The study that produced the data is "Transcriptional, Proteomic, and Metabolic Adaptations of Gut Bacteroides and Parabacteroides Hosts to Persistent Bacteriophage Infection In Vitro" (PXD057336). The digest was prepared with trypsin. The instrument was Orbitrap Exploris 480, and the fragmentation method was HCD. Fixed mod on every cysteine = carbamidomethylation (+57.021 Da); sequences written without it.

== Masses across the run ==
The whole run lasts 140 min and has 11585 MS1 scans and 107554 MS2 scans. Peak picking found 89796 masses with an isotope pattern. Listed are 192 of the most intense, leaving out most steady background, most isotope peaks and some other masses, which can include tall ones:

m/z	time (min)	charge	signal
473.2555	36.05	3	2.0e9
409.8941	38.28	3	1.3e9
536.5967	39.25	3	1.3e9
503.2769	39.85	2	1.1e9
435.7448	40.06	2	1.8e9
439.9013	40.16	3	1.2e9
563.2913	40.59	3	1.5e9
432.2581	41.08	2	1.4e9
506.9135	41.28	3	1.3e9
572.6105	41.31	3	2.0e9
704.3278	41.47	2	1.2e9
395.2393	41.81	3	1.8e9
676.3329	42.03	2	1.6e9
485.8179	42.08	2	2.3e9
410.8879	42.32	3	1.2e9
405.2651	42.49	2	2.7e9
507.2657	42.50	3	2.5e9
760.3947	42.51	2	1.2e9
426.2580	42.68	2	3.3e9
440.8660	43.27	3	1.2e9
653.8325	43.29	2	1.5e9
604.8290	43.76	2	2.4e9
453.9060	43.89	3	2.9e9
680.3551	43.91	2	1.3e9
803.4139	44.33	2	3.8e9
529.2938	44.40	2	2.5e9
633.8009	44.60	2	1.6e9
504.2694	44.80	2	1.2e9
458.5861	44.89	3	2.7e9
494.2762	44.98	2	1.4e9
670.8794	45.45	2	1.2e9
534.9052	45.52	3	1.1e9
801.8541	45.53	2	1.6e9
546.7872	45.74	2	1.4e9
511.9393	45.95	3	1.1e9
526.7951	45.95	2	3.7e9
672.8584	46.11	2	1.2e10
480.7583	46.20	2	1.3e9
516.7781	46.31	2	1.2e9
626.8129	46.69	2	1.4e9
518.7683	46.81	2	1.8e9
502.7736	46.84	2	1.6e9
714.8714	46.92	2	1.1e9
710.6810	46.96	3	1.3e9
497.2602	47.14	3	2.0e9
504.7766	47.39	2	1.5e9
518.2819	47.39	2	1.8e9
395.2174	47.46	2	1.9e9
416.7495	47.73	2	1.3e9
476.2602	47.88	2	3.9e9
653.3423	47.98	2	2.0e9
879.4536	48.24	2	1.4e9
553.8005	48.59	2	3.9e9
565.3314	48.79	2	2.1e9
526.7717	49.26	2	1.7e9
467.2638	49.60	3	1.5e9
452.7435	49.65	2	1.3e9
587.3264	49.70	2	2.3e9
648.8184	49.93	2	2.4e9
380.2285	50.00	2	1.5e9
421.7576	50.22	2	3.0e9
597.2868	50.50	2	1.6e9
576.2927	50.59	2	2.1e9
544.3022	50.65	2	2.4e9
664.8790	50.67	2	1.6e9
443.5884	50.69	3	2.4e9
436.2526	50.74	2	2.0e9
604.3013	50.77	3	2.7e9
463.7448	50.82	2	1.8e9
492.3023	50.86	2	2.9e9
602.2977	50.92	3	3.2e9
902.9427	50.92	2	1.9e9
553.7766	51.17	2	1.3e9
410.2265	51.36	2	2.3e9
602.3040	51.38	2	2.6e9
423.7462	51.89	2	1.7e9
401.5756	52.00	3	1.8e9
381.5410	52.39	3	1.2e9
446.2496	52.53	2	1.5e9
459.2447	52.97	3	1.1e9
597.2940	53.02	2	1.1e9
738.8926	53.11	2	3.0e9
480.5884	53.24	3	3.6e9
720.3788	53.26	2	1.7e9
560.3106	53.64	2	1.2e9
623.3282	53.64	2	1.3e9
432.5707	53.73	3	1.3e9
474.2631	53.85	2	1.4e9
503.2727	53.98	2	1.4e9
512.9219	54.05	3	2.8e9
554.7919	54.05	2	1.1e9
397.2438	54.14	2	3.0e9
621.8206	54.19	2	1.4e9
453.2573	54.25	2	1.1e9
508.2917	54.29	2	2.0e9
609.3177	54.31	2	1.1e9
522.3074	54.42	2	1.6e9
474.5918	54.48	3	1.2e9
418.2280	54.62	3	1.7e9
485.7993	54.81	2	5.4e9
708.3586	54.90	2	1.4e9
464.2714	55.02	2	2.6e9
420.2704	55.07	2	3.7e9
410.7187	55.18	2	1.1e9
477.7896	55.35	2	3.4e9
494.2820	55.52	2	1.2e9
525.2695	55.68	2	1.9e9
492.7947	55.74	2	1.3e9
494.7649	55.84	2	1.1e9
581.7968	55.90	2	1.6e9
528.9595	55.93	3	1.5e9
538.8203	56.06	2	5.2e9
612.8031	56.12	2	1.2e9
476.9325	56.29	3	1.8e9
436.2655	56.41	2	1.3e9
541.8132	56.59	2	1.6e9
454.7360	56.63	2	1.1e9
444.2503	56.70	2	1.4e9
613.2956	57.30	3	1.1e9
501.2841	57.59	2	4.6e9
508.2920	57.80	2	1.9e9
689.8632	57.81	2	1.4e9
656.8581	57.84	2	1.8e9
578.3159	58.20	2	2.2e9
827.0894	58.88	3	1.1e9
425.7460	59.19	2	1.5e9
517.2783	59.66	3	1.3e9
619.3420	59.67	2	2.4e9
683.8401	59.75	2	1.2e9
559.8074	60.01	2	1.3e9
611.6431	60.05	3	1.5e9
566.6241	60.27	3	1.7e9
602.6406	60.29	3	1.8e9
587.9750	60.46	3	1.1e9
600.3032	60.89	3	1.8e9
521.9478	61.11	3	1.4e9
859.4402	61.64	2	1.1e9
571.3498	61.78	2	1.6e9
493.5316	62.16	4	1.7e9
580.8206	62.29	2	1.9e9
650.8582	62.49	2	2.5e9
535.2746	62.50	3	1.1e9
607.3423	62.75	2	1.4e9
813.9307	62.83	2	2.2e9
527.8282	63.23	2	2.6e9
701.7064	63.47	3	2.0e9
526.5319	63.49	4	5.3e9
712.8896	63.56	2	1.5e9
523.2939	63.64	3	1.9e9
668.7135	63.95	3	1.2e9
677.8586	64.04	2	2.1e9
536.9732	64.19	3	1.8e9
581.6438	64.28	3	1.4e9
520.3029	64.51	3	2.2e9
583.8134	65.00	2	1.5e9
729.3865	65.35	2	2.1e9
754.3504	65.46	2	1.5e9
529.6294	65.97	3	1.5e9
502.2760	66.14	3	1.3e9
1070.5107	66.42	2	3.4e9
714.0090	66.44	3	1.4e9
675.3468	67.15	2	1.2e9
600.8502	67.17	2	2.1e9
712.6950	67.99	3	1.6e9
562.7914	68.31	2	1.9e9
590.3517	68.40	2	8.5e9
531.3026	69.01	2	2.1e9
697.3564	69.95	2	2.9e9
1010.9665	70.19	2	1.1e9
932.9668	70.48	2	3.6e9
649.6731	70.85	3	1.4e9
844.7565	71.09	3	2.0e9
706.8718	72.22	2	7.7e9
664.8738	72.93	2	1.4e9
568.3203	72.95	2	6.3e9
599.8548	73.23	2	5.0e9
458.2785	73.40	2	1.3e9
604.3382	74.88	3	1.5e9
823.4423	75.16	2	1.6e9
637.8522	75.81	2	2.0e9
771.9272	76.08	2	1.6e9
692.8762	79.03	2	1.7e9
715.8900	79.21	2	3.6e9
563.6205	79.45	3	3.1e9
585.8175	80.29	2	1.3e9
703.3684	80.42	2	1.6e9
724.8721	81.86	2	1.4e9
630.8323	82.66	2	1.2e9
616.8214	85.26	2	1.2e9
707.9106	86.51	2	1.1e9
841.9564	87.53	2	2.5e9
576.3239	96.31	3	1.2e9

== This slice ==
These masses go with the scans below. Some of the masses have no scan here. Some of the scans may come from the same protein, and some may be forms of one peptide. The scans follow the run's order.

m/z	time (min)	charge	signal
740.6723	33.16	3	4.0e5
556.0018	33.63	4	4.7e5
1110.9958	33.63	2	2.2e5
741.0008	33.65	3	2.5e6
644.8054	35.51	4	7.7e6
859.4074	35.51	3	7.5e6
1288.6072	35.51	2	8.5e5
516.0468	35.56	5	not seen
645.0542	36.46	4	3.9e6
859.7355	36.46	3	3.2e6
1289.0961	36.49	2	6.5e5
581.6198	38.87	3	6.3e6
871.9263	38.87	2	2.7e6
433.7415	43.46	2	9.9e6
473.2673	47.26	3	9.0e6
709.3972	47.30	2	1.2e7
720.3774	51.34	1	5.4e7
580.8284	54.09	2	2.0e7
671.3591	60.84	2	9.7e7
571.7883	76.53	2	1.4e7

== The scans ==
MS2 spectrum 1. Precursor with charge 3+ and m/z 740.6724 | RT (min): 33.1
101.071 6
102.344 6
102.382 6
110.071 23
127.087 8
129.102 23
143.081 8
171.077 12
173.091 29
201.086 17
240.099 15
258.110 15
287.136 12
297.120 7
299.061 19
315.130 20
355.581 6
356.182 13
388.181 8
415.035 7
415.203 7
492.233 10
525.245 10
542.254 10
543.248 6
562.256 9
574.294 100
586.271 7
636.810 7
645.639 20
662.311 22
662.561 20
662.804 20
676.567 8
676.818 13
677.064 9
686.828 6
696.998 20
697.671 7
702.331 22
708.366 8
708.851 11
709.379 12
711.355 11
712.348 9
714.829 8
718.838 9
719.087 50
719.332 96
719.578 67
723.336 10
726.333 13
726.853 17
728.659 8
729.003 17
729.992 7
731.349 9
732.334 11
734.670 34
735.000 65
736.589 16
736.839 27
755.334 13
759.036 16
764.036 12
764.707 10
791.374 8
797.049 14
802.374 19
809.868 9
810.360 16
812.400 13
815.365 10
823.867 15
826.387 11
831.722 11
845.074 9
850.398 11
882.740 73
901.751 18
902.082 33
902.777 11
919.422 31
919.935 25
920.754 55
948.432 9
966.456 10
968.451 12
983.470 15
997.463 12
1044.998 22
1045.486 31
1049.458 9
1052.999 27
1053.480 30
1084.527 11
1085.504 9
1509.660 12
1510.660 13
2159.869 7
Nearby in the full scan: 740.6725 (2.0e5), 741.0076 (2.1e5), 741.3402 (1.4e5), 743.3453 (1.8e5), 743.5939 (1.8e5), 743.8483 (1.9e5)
Rank 1: REEFNGSQTSTGNTHPSNTR
Confidence: fairly confident, 90%
From: TonB dependent receptor (BILFYP9_04037, A0A6N2X0C8, Bacteroides intestinalis)
Peak identities: 574.294 y5 | 711.355 y6 | 356.182 y6^2 | 812.400 y7 | 983.470 y9 | 492.233 y9^2 | 1084.527 y10 | 586.271 y11^2 | 636.810 y12^2 | 562.256 b4 | 948.432 b8 | 1049.458 b9 | 525.245 b9^2 | 1509.660 b14 | 755.334 b14^2 | 823.867 b15^2 | 966.456 y9-17 | 734.670 parent-18^3 | 735.000 parent-17^3 | 101.071 imm(Q) | 110.071 imm(H) | 1510.660 b14 isotope

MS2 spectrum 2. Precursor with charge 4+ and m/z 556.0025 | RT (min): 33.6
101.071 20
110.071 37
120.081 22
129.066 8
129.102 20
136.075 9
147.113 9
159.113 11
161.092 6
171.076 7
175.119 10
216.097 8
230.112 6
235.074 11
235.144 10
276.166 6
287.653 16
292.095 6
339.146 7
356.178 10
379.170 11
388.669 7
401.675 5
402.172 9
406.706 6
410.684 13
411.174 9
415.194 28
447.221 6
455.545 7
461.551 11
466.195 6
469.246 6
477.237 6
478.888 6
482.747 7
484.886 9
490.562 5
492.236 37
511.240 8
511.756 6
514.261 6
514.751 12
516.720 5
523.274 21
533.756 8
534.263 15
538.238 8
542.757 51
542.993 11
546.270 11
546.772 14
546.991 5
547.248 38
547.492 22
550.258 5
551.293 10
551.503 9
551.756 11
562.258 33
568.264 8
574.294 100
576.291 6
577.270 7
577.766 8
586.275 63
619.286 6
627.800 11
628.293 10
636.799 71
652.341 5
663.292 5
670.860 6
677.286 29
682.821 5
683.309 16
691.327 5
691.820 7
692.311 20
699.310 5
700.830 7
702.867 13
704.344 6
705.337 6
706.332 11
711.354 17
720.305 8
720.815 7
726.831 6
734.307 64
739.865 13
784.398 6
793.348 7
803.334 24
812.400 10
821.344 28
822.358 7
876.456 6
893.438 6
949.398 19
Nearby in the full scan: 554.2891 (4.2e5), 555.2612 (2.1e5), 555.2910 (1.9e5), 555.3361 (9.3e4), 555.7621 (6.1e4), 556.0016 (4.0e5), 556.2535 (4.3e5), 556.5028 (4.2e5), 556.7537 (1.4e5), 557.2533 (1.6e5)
Against scan 1, this peptide measures about 0.99 Da heavier. Recurring here: scan 1's b4, y5, y6, y6^2, y7, y9^2, y11^2 and y12^2. Moved by the same mass: scan 1's b8 to 949.398.
Rank 1: REEFN[Deamidated]GSQTSTGNTHPSNTR
Confidence: confident, 99%
From: TonB dependent receptor (BILFYP9_04037, A0A6N2X0C8, Bacteroides intestinalis)
Peak identities: 175.119 y1 | 276.166 y2 | 477.237 y4 | 574.294 y5 | 287.653 y5^2 | 711.354 y6 | 356.178 y6^2 | 812.400 y7 | 406.706 y7^2 | 492.236 y9^2 | 542.757 y10^2 | 586.275 y11^2 | 636.799 y12^2 | 700.830 y13^2 | 415.194 b3 | 562.258 b4 | 677.286 b5 | 339.146 b5^2 | 734.307 b6 | 821.344 b7 | 411.174 b7^2 | 949.398 b8 | 533.756 y10-18^2 | 577.270 y11-18^2 | 577.766 y11-17^2 | 627.800 y12-18^2 | 628.293 y12-17^2 | 691.820 y13-18^2 | 692.311 y13-17^2 | 803.334 b7-18 | 402.172 b7-18^2 | 466.195 b8-18^2 | 516.720 b9-18^2 | 534.263 a4 | 793.348 a7 | 551.503 parent-18^4 | 216.097 internal-SQ | 230.112 internal-QT | 101.071 imm(Q) | 110.071 imm(H) | 120.081 imm(F) | 551.756 parent-18^4 isotope

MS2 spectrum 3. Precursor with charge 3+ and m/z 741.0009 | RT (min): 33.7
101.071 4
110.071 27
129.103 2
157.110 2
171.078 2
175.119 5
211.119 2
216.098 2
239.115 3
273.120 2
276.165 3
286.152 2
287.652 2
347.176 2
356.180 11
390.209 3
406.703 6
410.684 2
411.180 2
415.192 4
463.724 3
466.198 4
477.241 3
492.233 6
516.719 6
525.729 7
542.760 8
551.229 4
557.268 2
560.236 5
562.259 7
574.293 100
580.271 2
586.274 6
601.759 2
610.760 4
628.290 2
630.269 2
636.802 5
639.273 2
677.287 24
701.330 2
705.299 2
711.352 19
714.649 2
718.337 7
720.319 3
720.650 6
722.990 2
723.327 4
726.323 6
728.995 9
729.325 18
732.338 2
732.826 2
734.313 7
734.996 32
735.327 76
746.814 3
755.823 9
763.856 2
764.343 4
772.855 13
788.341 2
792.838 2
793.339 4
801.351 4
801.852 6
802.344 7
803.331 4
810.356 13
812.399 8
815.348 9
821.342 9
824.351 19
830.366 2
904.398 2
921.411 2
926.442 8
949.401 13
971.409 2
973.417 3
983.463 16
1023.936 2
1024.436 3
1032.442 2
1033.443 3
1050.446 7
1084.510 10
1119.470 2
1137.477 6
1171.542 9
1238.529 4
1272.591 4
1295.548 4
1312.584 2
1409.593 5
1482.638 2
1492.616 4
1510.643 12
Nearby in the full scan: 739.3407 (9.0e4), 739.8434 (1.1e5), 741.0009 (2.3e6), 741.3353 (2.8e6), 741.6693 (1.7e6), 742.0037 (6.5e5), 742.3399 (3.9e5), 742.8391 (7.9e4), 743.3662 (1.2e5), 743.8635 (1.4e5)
The same neutral mass as scan 2, at another charge and at about the same time. Shared peaks include scan 2's y6, y6^2, y7, y7^2, y9^2, y10^2, y11^2 and y12^2.
Rank 1: REEFN[Deamidated]GSQTSTGNTHPSNTR
Confidence: confident, 99%
From: TonB dependent receptor (BILFYP9_04037, A0A6N2X0C8, Bacteroides intestinalis)
Peak identities: 175.119 y1 | 276.165 y2 | 390.209 y3 | 477.241 y4 | 574.293 y5 | 287.652 y5^2 | 711.352 y6 | 356.180 y6^2 | 812.399 y7 | 406.703 y7^2 | 926.442 y8 | 463.724 y8^2 | 983.463 y9 | 492.233 y9^2 | 1084.510 y10 | 542.760 y10^2 | 1171.542 y11 | 586.274 y11^2 | 1272.591 y12 | 636.802 y12^2 | 772.855 y15^2 | 830.366 y16^2 | 286.152 b2 | 415.192 b3 | 562.259 b4 | 677.287 b5 | 734.313 b6 | 821.342 b7 | 949.401 b8 | 1050.446 b9 | 525.729 b9^2 | 1137.477 b10 | 1238.529 b11 | 1295.548 b12 | 1409.593 b13 | 705.299 b13^2 | 1510.643 b14 | 755.823 b14^2 | 824.351 b15^2 | 973.417 b18^2 | 1023.936 b19^2 | 157.110 y1-18 | 557.268 y5-17 | 347.176 y6-18^2 | 628.290 y12-17^2 | 763.856 y15-18^2 | 764.343 y15-17^2 | 1024.436 y19-17^2 | 273.120 b4-17^2 | 803.331 b7-18 | 466.198 b8-18^2 | 1032.442 b9-18 | 516.719 b9-18^2 | 1119.470 b10-18 | 560.236 b10-18^2 | 610.760 b11-18^2 | 639.273 b12-18^2 | 1492.616 b14-18 | 746.814 b14-18^2 | 815.348 b15-18^2 | 921.411 a8 | 1482.638 a14 | 734.996 parent-18^3 | 735.327 parent-17^3 | 211.119 internal-TH-28 | 216.098 internal-SQ | 239.115 internal-TH | 101.071 imm(Q) | 110.071 imm(H) | 1033.443 b9-18 isotope

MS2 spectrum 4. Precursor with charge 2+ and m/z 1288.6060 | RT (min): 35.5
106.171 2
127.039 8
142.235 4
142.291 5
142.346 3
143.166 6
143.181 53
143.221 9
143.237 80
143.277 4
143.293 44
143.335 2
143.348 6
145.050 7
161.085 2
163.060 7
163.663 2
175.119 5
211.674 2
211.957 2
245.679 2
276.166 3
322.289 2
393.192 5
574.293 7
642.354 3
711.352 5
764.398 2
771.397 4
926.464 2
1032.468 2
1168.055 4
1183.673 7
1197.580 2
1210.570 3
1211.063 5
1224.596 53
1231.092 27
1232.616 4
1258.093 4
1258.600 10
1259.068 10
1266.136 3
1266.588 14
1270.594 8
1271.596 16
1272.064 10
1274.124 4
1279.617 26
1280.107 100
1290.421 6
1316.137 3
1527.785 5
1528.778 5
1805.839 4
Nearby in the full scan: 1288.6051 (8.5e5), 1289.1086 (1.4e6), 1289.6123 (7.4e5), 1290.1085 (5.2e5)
Compared with scan 2, the neutral mass is about 355.22 Da heavier. Shared peaks include that scan's y1, y2, y5 and y6.
Rank 1: DIKREEFNGSQTSTGNTHPSNTR
Confidence: fairly confident, 90%
From: TonB dependent receptor (BILFYP9_04037, A0A6N2X0C8, Bacteroides intestinalis)
Peak identities: 175.119 y1 | 276.166 y2 | 574.293 y5 | 711.352 y6 | 1231.092 y22^2 | 642.354 b5 | 771.397 b6

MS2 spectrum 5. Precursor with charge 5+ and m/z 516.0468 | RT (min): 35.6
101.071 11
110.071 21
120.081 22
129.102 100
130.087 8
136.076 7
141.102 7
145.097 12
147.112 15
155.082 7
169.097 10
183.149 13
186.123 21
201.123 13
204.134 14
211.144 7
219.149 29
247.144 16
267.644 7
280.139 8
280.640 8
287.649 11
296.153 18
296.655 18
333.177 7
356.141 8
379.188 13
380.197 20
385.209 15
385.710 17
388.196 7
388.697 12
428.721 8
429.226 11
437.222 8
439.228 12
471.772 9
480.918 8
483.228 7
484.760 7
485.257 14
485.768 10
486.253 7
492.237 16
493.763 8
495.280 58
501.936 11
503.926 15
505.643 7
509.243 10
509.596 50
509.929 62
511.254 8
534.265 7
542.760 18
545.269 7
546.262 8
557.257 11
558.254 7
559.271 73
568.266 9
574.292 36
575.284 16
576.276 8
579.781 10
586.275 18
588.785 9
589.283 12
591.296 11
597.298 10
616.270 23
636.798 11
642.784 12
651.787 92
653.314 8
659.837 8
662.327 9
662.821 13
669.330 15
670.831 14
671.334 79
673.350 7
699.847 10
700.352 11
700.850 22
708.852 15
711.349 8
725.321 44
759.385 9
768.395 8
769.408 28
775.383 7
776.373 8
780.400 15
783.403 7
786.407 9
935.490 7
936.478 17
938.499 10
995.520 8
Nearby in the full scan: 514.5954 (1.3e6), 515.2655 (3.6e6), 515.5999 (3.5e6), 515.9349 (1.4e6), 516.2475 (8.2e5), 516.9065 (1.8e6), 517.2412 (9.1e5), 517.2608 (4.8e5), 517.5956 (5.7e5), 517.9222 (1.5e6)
Relative to scan 1, this peptide measures about 356.20 Da heavier. Recurring here: that scan's y5, y6, y9^2, y11^2 and y12^2.
Rank 1: DIKREEFNGSQTSTGNTHPSNTR
Confidence: fairly confident, 90%
From: TonB dependent receptor (BILFYP9_04037, A0A6N2X0C8, Bacteroides intestinalis)
Peak identities: 574.292 y5 | 287.649 y5^2 | 711.349 y6 | 492.237 y9^2 | 542.760 y10^2 | 586.275 y11^2 | 636.798 y12^2 | 545.269 b9^2 | 588.785 b10^2 | 483.228 y9-18^2 | 579.781 b10-18^2 | 201.123 a2 | 101.071 imm(Q) | 110.071 imm(H) | 120.081 imm(F) | 589.283 b10^2 isotope

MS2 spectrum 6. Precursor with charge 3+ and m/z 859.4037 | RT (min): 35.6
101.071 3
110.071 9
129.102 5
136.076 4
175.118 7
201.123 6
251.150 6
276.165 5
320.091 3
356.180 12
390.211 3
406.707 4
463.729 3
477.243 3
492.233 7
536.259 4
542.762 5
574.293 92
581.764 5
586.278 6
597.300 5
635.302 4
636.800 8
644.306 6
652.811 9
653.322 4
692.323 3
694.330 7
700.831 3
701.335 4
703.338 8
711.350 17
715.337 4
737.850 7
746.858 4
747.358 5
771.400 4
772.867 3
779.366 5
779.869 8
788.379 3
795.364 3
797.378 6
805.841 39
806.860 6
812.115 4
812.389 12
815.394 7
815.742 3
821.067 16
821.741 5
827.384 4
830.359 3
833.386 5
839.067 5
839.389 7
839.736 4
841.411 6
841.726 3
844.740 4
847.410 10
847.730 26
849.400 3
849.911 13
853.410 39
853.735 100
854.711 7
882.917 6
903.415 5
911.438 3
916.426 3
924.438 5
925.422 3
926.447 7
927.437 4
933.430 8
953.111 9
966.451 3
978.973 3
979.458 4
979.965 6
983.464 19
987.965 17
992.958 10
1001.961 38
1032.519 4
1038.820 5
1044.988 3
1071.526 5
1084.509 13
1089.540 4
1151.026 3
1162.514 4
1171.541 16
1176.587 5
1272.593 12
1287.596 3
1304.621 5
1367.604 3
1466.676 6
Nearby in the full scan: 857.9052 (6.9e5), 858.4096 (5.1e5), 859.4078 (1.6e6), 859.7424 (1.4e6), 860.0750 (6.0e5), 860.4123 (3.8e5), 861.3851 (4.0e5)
The same neutral mass as scan 4, at another charge and at about the same time. The peaks in common include that scan's b6, y1, y2, y5 and y6.
Rank 1: DIKREEFNGSQTSTGNTHPSNTR
Confidence: confident, 99%
From: TonB dependent receptor (BILFYP9_04037, A0A6N2X0C8, Bacteroides intestinalis)
Peak identities: 175.118 y1 | 276.165 y2 | 390.211 y3 | 477.243 y4 | 574.293 y5 | 711.350 y6 | 356.180 y6^2 | 812.389 y7 | 406.707 y7^2 | 926.447 y8 | 463.729 y8^2 | 983.464 y9 | 492.233 y9^2 | 1084.509 y10 | 542.762 y10^2 | 1171.541 y11 | 586.278 y11^2 | 1272.593 y12 | 636.800 y12^2 | 700.831 y13^2 | 772.867 y15^2 | 903.415 y17^2 | 821.067 y22^3 | 771.400 b6 | 1032.519 b8 | 1089.540 b9 | 1176.587 b10 | 1304.621 b11 | 652.811 b11^2 | 703.338 b12^2 | 746.858 b13^2 | 797.378 b14^2 | 882.917 b16^2 | 933.430 b17^2 | 1001.961 b18^2 | 1151.026 b21^2 | 694.330 y6-17 | 795.364 y7-17 | 966.451 y9-17 | 692.323 y13-17^2 | 1071.526 b9-18 | 536.259 b9-18^2 | 1287.596 b11-17 | 644.306 b11-17^2 | 737.850 b13-18^2 | 788.379 b14-18^2 | 924.438 b17-18^2 | 992.958 b18-18^2 | 201.123 a2 | 853.410 parent-18^3 | 853.735 parent-17^3 | 101.071 imm(Q) | 110.071 imm(H) | 701.335 y13^2 isotope | 747.358 b13^2 isotope

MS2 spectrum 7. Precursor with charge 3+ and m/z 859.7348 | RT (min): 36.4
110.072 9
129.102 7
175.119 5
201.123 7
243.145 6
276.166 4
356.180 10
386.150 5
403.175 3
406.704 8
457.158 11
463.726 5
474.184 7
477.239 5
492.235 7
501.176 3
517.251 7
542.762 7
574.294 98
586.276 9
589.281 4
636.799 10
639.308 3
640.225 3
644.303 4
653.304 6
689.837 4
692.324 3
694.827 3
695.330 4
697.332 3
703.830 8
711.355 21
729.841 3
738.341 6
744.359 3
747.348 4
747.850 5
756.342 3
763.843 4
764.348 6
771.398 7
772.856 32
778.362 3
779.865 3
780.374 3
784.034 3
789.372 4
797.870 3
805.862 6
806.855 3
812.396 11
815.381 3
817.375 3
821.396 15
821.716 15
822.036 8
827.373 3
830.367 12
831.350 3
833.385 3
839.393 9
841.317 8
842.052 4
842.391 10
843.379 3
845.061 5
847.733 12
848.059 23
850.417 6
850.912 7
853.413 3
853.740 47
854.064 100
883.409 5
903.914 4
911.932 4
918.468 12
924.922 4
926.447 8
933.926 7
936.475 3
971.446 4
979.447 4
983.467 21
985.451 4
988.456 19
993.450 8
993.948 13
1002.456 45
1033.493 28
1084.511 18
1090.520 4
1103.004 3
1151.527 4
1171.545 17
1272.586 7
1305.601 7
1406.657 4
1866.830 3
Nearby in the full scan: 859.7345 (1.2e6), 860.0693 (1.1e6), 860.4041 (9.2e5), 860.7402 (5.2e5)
Against scan 5, this peptide measures about 0.98 Da heavier. Recurring here: that scan's y5, y6, y9^2, y10^2, y11^2 and y12^2. Shifted by that mass, divided by the ion's charge: that scan's b10^2 to 589.281.
Rank 1: DIKREEFN[Deamidated]GSQTSTGNTHPSNTR
Confidence: confident, 99%
From: TonB dependent receptor (BILFYP9_04037, A0A6N2X0C8, Bacteroides intestinalis)
Peak identities: 175.119 y1 | 276.166 y2 | 477.239 y4 | 574.294 y5 | 711.355 y6 | 356.180 y6^2 | 812.396 y7 | 406.704 y7^2 | 926.447 y8 | 463.726 y8^2 | 983.467 y9 | 492.235 y9^2 | 1084.511 y10 | 542.762 y10^2 | 1171.545 y11 | 586.276 y11^2 | 1272.586 y12 | 636.799 y12^2 | 772.856 y15^2 | 830.367 y16^2 | 903.914 y17^2 | 821.396 y22^3 | 771.398 b6 | 918.468 b7 | 1033.493 b8 | 517.251 b8^2 | 1090.520 b9 | 589.281 b10^2 | 1305.601 b11 | 653.304 b11^2 | 1406.657 b12 | 703.830 b12^2 | 747.348 b13^2 | 797.870 b14^2 | 883.409 b16^2 | 1866.830 b17 | 933.926 b17^2 | 1002.456 b18^2 | 1151.527 b21^2 | 692.324 y13-17^2 | 763.843 y15-18^2 | 764.348 y15-17^2 | 644.303 b11-18^2 | 694.827 b12-18^2 | 738.341 b13-18^2 | 817.375 b15-18^2 | 924.922 b17-18^2 | 993.450 b18-18^2 | 993.948 b18-17^2 | 201.123 a2 | 853.740 parent-18^3 | 854.064 parent-17^3 | 110.072 imm(H) | 695.330 b12-18^2 isotope | 747.850 b13^2 isotope

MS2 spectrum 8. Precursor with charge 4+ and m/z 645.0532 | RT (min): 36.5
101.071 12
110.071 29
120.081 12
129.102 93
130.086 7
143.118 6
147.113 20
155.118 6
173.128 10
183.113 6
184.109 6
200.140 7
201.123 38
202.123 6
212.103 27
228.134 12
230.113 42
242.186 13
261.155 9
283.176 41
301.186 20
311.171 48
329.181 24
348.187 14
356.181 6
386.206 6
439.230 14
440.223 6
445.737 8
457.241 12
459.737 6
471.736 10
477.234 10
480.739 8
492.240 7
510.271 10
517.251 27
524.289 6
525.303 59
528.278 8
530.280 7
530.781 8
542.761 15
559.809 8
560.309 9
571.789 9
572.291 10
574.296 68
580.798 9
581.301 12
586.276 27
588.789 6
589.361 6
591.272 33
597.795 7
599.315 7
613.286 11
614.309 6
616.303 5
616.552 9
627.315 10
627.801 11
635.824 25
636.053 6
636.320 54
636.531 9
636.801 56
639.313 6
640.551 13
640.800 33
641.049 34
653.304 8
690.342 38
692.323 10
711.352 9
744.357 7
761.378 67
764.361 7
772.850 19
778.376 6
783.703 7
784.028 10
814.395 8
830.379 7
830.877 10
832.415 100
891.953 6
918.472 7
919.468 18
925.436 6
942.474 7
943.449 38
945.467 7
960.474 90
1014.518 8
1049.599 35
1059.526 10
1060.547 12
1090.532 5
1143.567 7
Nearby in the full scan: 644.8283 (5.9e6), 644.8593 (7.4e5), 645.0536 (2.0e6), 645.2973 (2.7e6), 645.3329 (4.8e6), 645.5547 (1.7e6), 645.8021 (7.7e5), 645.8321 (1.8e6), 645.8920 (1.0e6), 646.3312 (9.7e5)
The same neutral mass as scan 7, in a different charge state and at about the same time. The peaks in common include that scan's y6, y6^2, y9^2, y10^2, y11^2, y12^2, y15^2 and y16^2.
Rank 1: DIKREEFN[Deamidated]GSQTSTGNTHPSNTR
Confidence: confident, 98%
From: TonB dependent receptor (BILFYP9_04037, A0A6N2X0C8, Bacteroides intestinalis)
Peak identities: 477.234 y4 | 574.296 y5 | 711.352 y6 | 356.181 y6^2 | 492.240 y9^2 | 542.761 y10^2 | 586.276 y11^2 | 636.801 y12^2 | 744.357 y14^2 | 772.850 y15^2 | 830.379 y16^2 | 783.703 y21^3 | 616.303 y22^4 | 386.206 b6^2 | 918.472 b7 | 459.737 b7^2 | 517.251 b8^2 | 1090.532 b9 | 653.304 b11^2 | 627.801 y12-18^2 | 692.323 y13-17^2 | 201.123 a2 | 640.551 parent-18^4 | 640.800 parent-17^4 | 101.071 imm(Q) | 110.071 imm(H) | 120.081 imm(F) | 616.552 y22^4 isotope | 641.049 parent-17^4 isotope | 830.877 y16^2 isotope

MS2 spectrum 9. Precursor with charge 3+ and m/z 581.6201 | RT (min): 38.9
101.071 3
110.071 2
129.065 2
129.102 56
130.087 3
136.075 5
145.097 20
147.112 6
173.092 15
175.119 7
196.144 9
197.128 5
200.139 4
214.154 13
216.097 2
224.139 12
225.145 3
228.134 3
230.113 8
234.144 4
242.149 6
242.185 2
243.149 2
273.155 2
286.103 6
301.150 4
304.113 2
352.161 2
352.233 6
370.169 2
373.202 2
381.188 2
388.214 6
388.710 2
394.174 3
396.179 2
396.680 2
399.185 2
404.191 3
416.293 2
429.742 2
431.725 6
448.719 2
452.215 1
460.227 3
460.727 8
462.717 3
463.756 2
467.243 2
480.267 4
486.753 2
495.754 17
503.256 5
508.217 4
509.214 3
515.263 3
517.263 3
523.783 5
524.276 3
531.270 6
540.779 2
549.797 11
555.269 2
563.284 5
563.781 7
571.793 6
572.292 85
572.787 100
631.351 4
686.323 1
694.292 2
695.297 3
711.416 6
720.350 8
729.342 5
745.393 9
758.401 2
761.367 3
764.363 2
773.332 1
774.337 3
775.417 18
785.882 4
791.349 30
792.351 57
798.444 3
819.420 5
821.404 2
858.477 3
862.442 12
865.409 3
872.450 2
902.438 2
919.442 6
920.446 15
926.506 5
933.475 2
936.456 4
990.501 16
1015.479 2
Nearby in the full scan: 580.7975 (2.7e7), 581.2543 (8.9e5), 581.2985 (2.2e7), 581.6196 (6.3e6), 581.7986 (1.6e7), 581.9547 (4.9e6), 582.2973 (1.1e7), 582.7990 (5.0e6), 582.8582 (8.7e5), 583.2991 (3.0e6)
Rank 1: TAISHNHYVGLSGGSDK
Confidence: fairly confident, 90%
From: TonB dependent receptor (BILFYP9_04037, A0A6N2X0C8, Bacteroides intestinalis)
Peak identities: 147.112 y1 | 720.350 y8 | 819.420 y9 | 729.342 y14^2 | 785.882 y15^2 | 821.404 y16^2 | 173.092 b2 | 761.367 b7 | 381.188 b7^2 | 462.717 b8^2 | 129.102 y1-18 | 130.087 y1-17 | 145.097 a2 | 110.071 imm(H) | 136.075 imm(Y)
Further peaks fit a co-eluting peptide: QLKPWNCSK (2+, m/z 580.80): 234.144 y2 | 242.149 b2 | 394.174 y3 | 508.217 y4 | 694.292 y5 | 791.349 y6 | 919.442 y7

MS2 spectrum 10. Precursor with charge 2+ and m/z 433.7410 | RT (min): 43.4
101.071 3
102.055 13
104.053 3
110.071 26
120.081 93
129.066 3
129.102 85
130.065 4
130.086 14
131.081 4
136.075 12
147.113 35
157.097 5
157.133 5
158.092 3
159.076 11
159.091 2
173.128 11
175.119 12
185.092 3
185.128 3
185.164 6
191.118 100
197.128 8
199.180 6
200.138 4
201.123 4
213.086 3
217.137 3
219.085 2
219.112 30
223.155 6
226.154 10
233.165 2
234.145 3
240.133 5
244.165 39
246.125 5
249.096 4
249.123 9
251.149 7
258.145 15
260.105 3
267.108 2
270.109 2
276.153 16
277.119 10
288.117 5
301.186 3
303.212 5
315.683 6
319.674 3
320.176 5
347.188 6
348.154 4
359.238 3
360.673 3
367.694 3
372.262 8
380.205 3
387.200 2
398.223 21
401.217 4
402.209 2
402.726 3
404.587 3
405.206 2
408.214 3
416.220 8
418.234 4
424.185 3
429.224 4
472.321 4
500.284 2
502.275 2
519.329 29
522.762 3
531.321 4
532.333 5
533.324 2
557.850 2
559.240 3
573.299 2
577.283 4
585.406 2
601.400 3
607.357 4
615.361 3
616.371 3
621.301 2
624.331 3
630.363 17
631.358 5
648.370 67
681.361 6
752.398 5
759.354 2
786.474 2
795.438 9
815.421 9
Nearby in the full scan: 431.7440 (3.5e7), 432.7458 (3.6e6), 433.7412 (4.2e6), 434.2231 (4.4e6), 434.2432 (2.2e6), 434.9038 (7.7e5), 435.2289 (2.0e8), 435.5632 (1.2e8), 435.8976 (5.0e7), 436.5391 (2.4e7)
Rank 1: AFEFKPK
Confidence: confident, 99%
From: C4-dicarboxylic acid transporter DauA (dauA, A0A6N2WUC7, Bacteroides intestinalis)
Peak identities: 147.113 y1 | 244.165 y2 | 372.262 y3 | 519.329 y4 | 648.370 y5 | 795.438 y6 | 398.223 y6^2 | 219.112 b2 | 348.154 b3 | 129.102 y1-18 | 130.086 y1-17 | 226.154 y2-18 | 630.363 y5-18 | 315.683 y5-18^2 | 191.118 a2 | 249.123 internal-FE-28 | 277.119 internal-FE | 424.185 internal-FEF | 102.055 imm(E) | 120.081 imm(F)

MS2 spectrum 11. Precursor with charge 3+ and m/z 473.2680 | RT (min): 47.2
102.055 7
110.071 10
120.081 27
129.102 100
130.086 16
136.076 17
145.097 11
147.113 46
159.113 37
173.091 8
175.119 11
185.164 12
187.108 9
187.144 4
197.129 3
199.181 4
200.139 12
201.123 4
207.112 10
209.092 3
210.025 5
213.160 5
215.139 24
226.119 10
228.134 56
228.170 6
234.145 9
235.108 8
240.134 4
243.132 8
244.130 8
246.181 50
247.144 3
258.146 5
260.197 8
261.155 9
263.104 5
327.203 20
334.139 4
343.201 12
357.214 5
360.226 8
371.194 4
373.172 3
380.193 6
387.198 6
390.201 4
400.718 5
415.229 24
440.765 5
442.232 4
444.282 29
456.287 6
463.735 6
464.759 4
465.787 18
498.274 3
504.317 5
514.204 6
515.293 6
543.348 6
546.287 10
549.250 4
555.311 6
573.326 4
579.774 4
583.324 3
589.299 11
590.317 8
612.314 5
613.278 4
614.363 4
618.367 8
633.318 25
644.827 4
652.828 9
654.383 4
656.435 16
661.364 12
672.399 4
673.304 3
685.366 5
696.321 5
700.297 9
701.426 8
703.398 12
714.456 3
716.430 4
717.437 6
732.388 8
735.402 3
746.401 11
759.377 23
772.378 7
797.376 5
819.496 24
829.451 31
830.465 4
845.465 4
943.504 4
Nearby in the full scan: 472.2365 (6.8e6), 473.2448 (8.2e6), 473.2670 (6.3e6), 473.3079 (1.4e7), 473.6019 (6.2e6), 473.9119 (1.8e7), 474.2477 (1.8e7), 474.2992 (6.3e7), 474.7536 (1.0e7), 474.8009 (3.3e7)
Rank 1: EKTTIVLSGVNEK
Confidence: fairly confident, 90%
From: C4-dicarboxylic acid transporter DauA (dauA, A0A6N2WUC7, Bacteroides intestinalis)
Peak identities: 147.113 y1 | 390.201 y3 | 546.287 y5 | 633.318 y6 | 746.401 y7 | 845.465 y8 | 258.146 b2 | 573.326 b5 | 672.399 b6 | 129.102 y1-18 | 130.086 y1-17 | 373.172 y3-17 | 240.134 b2-18 | 442.232 b4-18 | 555.311 b5-18 | 654.383 b6-18 | 102.055 a1

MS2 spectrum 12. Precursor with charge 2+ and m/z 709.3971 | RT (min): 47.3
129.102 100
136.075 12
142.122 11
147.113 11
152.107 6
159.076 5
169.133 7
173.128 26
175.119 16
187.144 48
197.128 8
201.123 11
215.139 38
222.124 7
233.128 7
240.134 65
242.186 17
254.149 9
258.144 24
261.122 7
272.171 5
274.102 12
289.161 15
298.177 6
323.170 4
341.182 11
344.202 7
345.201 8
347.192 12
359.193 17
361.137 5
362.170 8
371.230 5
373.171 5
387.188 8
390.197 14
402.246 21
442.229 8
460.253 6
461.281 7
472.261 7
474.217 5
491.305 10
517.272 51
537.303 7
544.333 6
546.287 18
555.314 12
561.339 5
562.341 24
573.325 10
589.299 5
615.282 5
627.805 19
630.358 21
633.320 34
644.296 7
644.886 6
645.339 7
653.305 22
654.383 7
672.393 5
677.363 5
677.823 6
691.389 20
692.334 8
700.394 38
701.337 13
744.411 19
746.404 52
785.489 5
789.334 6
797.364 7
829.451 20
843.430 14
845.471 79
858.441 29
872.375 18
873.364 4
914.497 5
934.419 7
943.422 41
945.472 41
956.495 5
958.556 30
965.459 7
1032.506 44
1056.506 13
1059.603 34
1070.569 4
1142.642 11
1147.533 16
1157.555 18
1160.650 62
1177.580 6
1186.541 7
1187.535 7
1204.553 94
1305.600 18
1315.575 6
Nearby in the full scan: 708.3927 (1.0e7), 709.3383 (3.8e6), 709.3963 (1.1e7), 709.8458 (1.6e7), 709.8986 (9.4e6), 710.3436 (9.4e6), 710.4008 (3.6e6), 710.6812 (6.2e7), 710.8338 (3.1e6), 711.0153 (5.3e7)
The same neutral mass as scan 11, at another charge and at about the same time. Shared peaks include that scan's b5, b6, y1, y3, y5, y6, y7 and y8.
Rank 1: EKTTIVLSGVNEK
Confidence: confident, 99%
From: C4-dicarboxylic acid transporter DauA (dauA, A0A6N2WUC7, Bacteroides intestinalis)
Peak identities: 147.113 y1 | 390.197 y3 | 546.287 y5 | 633.320 y6 | 746.404 y7 | 845.471 y8 | 958.556 y9 | 1059.603 y10 | 1160.650 y11 | 258.144 b2 | 359.193 b3 | 573.325 b5 | 672.393 b6 | 1142.642 b11 | 129.102 y1-18 | 373.171 y3-17 | 240.134 b2-18 | 341.182 b3-18 | 442.229 b4-18 | 555.314 b5-18 | 654.383 b6-18 | 700.394 parent-18^2

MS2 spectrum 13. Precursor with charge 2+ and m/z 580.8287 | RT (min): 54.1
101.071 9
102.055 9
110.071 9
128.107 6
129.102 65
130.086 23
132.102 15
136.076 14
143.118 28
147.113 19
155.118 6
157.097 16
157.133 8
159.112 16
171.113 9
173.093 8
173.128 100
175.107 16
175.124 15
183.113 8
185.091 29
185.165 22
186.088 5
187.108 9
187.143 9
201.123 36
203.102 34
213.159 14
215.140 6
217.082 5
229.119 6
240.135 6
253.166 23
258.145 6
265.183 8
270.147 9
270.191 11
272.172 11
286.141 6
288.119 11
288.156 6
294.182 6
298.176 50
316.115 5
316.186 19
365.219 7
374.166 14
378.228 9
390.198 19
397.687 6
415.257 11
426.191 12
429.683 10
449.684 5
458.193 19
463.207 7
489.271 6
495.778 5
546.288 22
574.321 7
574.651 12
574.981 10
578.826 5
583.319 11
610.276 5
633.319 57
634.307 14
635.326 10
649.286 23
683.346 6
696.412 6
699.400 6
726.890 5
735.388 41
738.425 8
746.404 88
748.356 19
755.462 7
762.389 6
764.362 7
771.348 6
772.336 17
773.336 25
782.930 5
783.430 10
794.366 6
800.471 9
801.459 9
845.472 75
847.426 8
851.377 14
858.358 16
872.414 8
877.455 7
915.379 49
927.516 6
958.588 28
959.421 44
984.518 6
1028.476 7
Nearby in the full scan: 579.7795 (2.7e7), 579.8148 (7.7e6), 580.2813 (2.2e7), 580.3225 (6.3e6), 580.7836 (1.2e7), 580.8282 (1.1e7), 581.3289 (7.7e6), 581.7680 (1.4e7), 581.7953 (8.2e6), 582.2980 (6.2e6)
Relative to scan 12, this peptide measures about 257.14 Da lighter. Shared peaks include that scan's y1, y3, y5, y6, y7 and y8. Shifted by that mass: scan 12's b5 to 316.186 (b3 here), b6 to 415.257 (b4 here).
Rank 1: TTIVLSGVNEK
Confidence: confident, 99%
From: C4-dicarboxylic acid transporter DauA (dauA, A0A6N2WUC7, Bacteroides intestinalis)
Peak identities: 147.113 y1 | 390.198 y3 | 489.271 y4 | 546.288 y5 | 633.319 y6 | 746.404 y7 | 845.472 y8 | 203.102 b2 | 316.186 b3 | 415.257 b4 | 129.102 y1-18 | 130.086 y1-17 | 258.145 y2-18 | 185.091 b2-18 | 298.176 b3-18 | 175.107 a2 | 102.055 imm(E)
Further peaks fit a co-eluting peptide: EGEVVWQCR (2+, m/z 581.77): 316.115 b3 | 463.207 y3 | 649.286 y4 | 748.356 y5 | 847.426 y6

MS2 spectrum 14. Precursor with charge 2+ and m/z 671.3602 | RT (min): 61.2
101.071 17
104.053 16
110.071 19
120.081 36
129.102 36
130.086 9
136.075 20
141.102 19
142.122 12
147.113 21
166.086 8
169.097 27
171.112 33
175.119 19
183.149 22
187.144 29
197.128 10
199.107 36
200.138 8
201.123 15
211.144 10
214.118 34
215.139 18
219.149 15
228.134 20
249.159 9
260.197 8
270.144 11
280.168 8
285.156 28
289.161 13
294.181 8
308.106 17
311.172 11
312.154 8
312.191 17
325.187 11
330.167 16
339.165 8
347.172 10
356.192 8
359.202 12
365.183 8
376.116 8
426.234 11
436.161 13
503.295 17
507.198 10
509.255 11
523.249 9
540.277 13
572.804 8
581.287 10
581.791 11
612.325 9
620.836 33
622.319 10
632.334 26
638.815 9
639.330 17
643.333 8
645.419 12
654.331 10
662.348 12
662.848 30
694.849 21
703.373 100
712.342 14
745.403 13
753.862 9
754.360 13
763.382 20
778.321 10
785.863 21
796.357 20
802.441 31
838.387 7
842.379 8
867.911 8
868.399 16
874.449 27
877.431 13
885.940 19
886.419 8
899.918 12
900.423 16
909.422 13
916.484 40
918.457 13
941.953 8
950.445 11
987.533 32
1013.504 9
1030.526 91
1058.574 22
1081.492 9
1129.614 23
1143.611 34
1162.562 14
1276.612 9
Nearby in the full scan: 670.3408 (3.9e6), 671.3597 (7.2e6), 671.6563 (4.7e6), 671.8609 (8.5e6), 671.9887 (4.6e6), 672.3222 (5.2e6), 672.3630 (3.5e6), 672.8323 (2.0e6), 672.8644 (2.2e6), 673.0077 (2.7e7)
Rank 1: TPINNVAETLGGR
Confidence: confident, 99%
From: TonB dependent receptor (BILFYP9_04037, A0A6N2X0C8, Bacteroides intestinalis)
Peak identities: 175.119 y1 | 289.161 y3 | 503.295 y5 | 632.334 y6 | 703.373 y7 | 802.441 y8 | 916.484 y9 | 1030.526 y10 | 1143.611 y11 | 620.836 y12^2 | 199.107 b2 | 312.191 b3 | 426.234 b4 | 540.277 b5 | 1013.504 y10-17 | 612.325 y12-17^2 | 294.181 b3-18 | 523.249 b5-17 | 622.319 b6-17 | 171.112 a2 | 662.348 parent-18^2 | 662.848 parent-17^2 | 228.134 internal-LGG | 285.156 internal-NVA | 325.187 internal-PIN

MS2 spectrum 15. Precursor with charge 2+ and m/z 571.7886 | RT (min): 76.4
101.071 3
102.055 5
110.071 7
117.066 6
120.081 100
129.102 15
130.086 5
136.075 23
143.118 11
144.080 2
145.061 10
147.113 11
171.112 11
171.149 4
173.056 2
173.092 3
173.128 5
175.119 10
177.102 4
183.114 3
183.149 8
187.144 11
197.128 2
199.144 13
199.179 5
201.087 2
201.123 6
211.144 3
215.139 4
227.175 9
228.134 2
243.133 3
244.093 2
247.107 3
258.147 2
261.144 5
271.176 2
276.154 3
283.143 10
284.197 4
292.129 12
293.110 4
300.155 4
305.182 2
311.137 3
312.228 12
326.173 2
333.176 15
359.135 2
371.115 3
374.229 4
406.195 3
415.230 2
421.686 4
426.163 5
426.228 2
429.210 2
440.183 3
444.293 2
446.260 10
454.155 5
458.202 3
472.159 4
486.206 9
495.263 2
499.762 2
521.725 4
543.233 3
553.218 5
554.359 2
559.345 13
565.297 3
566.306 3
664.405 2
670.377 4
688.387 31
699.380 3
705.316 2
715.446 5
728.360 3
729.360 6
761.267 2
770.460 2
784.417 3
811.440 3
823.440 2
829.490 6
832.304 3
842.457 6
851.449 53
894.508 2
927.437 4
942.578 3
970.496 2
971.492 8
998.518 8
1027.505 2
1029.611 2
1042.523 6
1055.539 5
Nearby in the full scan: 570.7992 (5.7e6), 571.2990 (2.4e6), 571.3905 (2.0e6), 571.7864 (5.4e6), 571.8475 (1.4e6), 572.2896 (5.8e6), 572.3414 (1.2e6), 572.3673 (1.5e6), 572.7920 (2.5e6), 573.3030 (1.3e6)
Rank 1: SGFYELLGEK
Confidence: confident, 99%
From: C4-dicarboxylic acid transporter DauA (dauA, A0A6N2WUC7, Bacteroides intestinalis)
Peak identities: 147.113 y1 | 276.154 y2 | 333.176 y3 | 446.260 y4 | 559.345 y5 | 688.387 y6 | 851.449 y7 | 426.228 y7^2 | 998.518 y8 | 499.762 y8^2 | 1055.539 y9 | 145.061 b2 | 292.129 b3 | 129.102 y1-18 | 130.086 y1-17 | 258.147 y2-18 | 670.377 y6-18 | 117.066 a2 | 143.118 internal-LG-28 | 171.112 internal-LG | 199.179 internal-LL-28 | 215.139 internal-EL-28 | 227.175 internal-LL | 243.133 internal-EL | 283.143 internal-FY-28 | 284.197 internal-LLG | 293.110 internal-YE | 300.155 internal-LGE | 311.137 internal-FY | 406.195 internal-YEL | 440.183 internal-FYE | 102.055 imm(E) | 120.081 imm(F) | 136.075 imm(Y)

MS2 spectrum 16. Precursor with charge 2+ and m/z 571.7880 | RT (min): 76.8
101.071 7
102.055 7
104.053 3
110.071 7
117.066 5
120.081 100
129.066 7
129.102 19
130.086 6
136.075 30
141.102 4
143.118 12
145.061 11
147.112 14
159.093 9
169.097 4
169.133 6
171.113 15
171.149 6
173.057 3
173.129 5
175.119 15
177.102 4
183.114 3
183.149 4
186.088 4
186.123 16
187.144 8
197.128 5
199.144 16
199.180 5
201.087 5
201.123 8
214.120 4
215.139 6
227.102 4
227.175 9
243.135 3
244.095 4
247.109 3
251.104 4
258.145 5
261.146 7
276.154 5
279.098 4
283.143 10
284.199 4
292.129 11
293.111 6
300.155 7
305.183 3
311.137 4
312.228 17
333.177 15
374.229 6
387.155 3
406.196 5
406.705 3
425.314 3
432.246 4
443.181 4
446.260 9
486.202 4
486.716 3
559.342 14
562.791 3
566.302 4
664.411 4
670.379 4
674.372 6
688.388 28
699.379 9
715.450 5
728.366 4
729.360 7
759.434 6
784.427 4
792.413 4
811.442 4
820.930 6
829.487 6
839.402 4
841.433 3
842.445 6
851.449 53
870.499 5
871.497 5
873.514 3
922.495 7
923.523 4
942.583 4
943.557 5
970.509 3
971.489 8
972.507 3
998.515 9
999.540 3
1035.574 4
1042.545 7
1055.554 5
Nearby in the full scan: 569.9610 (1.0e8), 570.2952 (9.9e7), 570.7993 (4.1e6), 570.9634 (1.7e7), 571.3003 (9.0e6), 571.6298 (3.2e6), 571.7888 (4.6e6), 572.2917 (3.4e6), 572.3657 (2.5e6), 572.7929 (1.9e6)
Same precursor as scan 15 and at about the same time. Shared peaks include that scan's y1, y2, y3, y4, y5, y6, y7 and y8.
Rank 1: SGFYELLGEK
Confidence: confident, 99%
From: C4-dicarboxylic acid transporter DauA (dauA, A0A6N2WUC7, Bacteroides intestinalis)
Peak identities: 147.112 y1 | 276.154 y2 | 333.177 y3 | 446.260 y4 | 559.342 y5 | 688.388 y6 | 851.449 y7 | 998.515 y8 | 145.061 b2 | 292.129 b3 | 129.102 y1-18 | 130.086 y1-17 | 258.145 y2-18 | 670.379 y6-18 | 117.066 a2 | 143.118 internal-LG-28 | 171.113 internal-LG | 199.180 internal-LL-28 | 215.139 internal-EL-28 | 227.175 internal-LL | 243.135 internal-EL | 283.143 internal-FY-28 | 284.199 internal-LLG | 293.111 internal-YE | 300.155 internal-LGE | 311.137 internal-FY | 406.196 internal-YEL | 102.055 imm(E) | 120.081 imm(F) | 136.075 imm(Y)

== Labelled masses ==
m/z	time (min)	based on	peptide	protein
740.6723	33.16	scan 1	REEFNGSQTSTGNTHPSNTR	TonB dependent receptor (A0A6N2X0C8)
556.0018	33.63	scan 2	REEFN[Deamidated]GSQTSTGNTHPSNTR	TonB dependent receptor (A0A6N2X0C8)
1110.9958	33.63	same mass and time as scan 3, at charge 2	REEFN[Deamidated]GSQTSTGNTHPSNTR	TonB dependent receptor (A0A6N2X0C8)
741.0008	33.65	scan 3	REEFN[Deamidated]GSQTSTGNTHPSNTR	TonB dependent receptor (A0A6N2X0C8)
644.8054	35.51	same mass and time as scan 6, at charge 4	DIKREEFNGSQTSTGNTHPSNTR	TonB dependent receptor (A0A6N2X0C8)
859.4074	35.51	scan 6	DIKREEFNGSQTSTGNTHPSNTR	TonB dependent receptor (A0A6N2X0C8)
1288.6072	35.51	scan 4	DIKREEFNGSQTSTGNTHPSNTR	TonB dependent receptor (A0A6N2X0C8)
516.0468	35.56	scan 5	DIKREEFNGSQTSTGNTHPSNTR	TonB dependent receptor (A0A6N2X0C8)
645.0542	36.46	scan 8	DIKREEFN[Deamidated]GSQTSTGNTHPSNTR	TonB dependent receptor (A0A6N2X0C8)
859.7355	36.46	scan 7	DIKREEFN[Deamidated]GSQTSTGNTHPSNTR	TonB dependent receptor (A0A6N2X0C8)
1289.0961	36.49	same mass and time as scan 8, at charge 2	DIKREEFN[Deamidated]GSQTSTGNTHPSNTR	TonB dependent receptor (A0A6N2X0C8)
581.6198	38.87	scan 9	TAISHNHYVGLSGGSDK	TonB dependent receptor (A0A6N2X0C8)
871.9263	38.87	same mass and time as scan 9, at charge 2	TAISHNHYVGLSGGSDK	TonB dependent receptor (A0A6N2X0C8)
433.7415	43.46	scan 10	AFEFKPK	dauA
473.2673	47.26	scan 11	EKTTIVLSGVNEK	dauA
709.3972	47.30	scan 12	EKTTIVLSGVNEK	dauA
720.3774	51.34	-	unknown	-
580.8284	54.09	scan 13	TTIVLSGVNEK	dauA
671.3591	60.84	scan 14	TPINNVAETLGGR	TonB dependent receptor (A0A6N2X0C8)
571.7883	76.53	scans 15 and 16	SGFYELLGEK	dauA

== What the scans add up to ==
- Scans 1, 2, 3, 4, 5, 6, 7, 8, 9 and 14: 4 peptides of TonB dependent receptor (BILFYP9_04037, A0A6N2X0C8, Bacteroides intestinalis). These scans cover residues 136-148, 316-332 and 477-499 of its 1059 residues.
- Scans 10, 11, 12, 13, 15 and 16: 4 peptides of C4-dicarboxylic acid transporter DauA (dauA, A0A6N2WUC7, Bacteroides intestinalis). These scans cover residues 3-9, 512-524 and 532-541 of its 560 residues.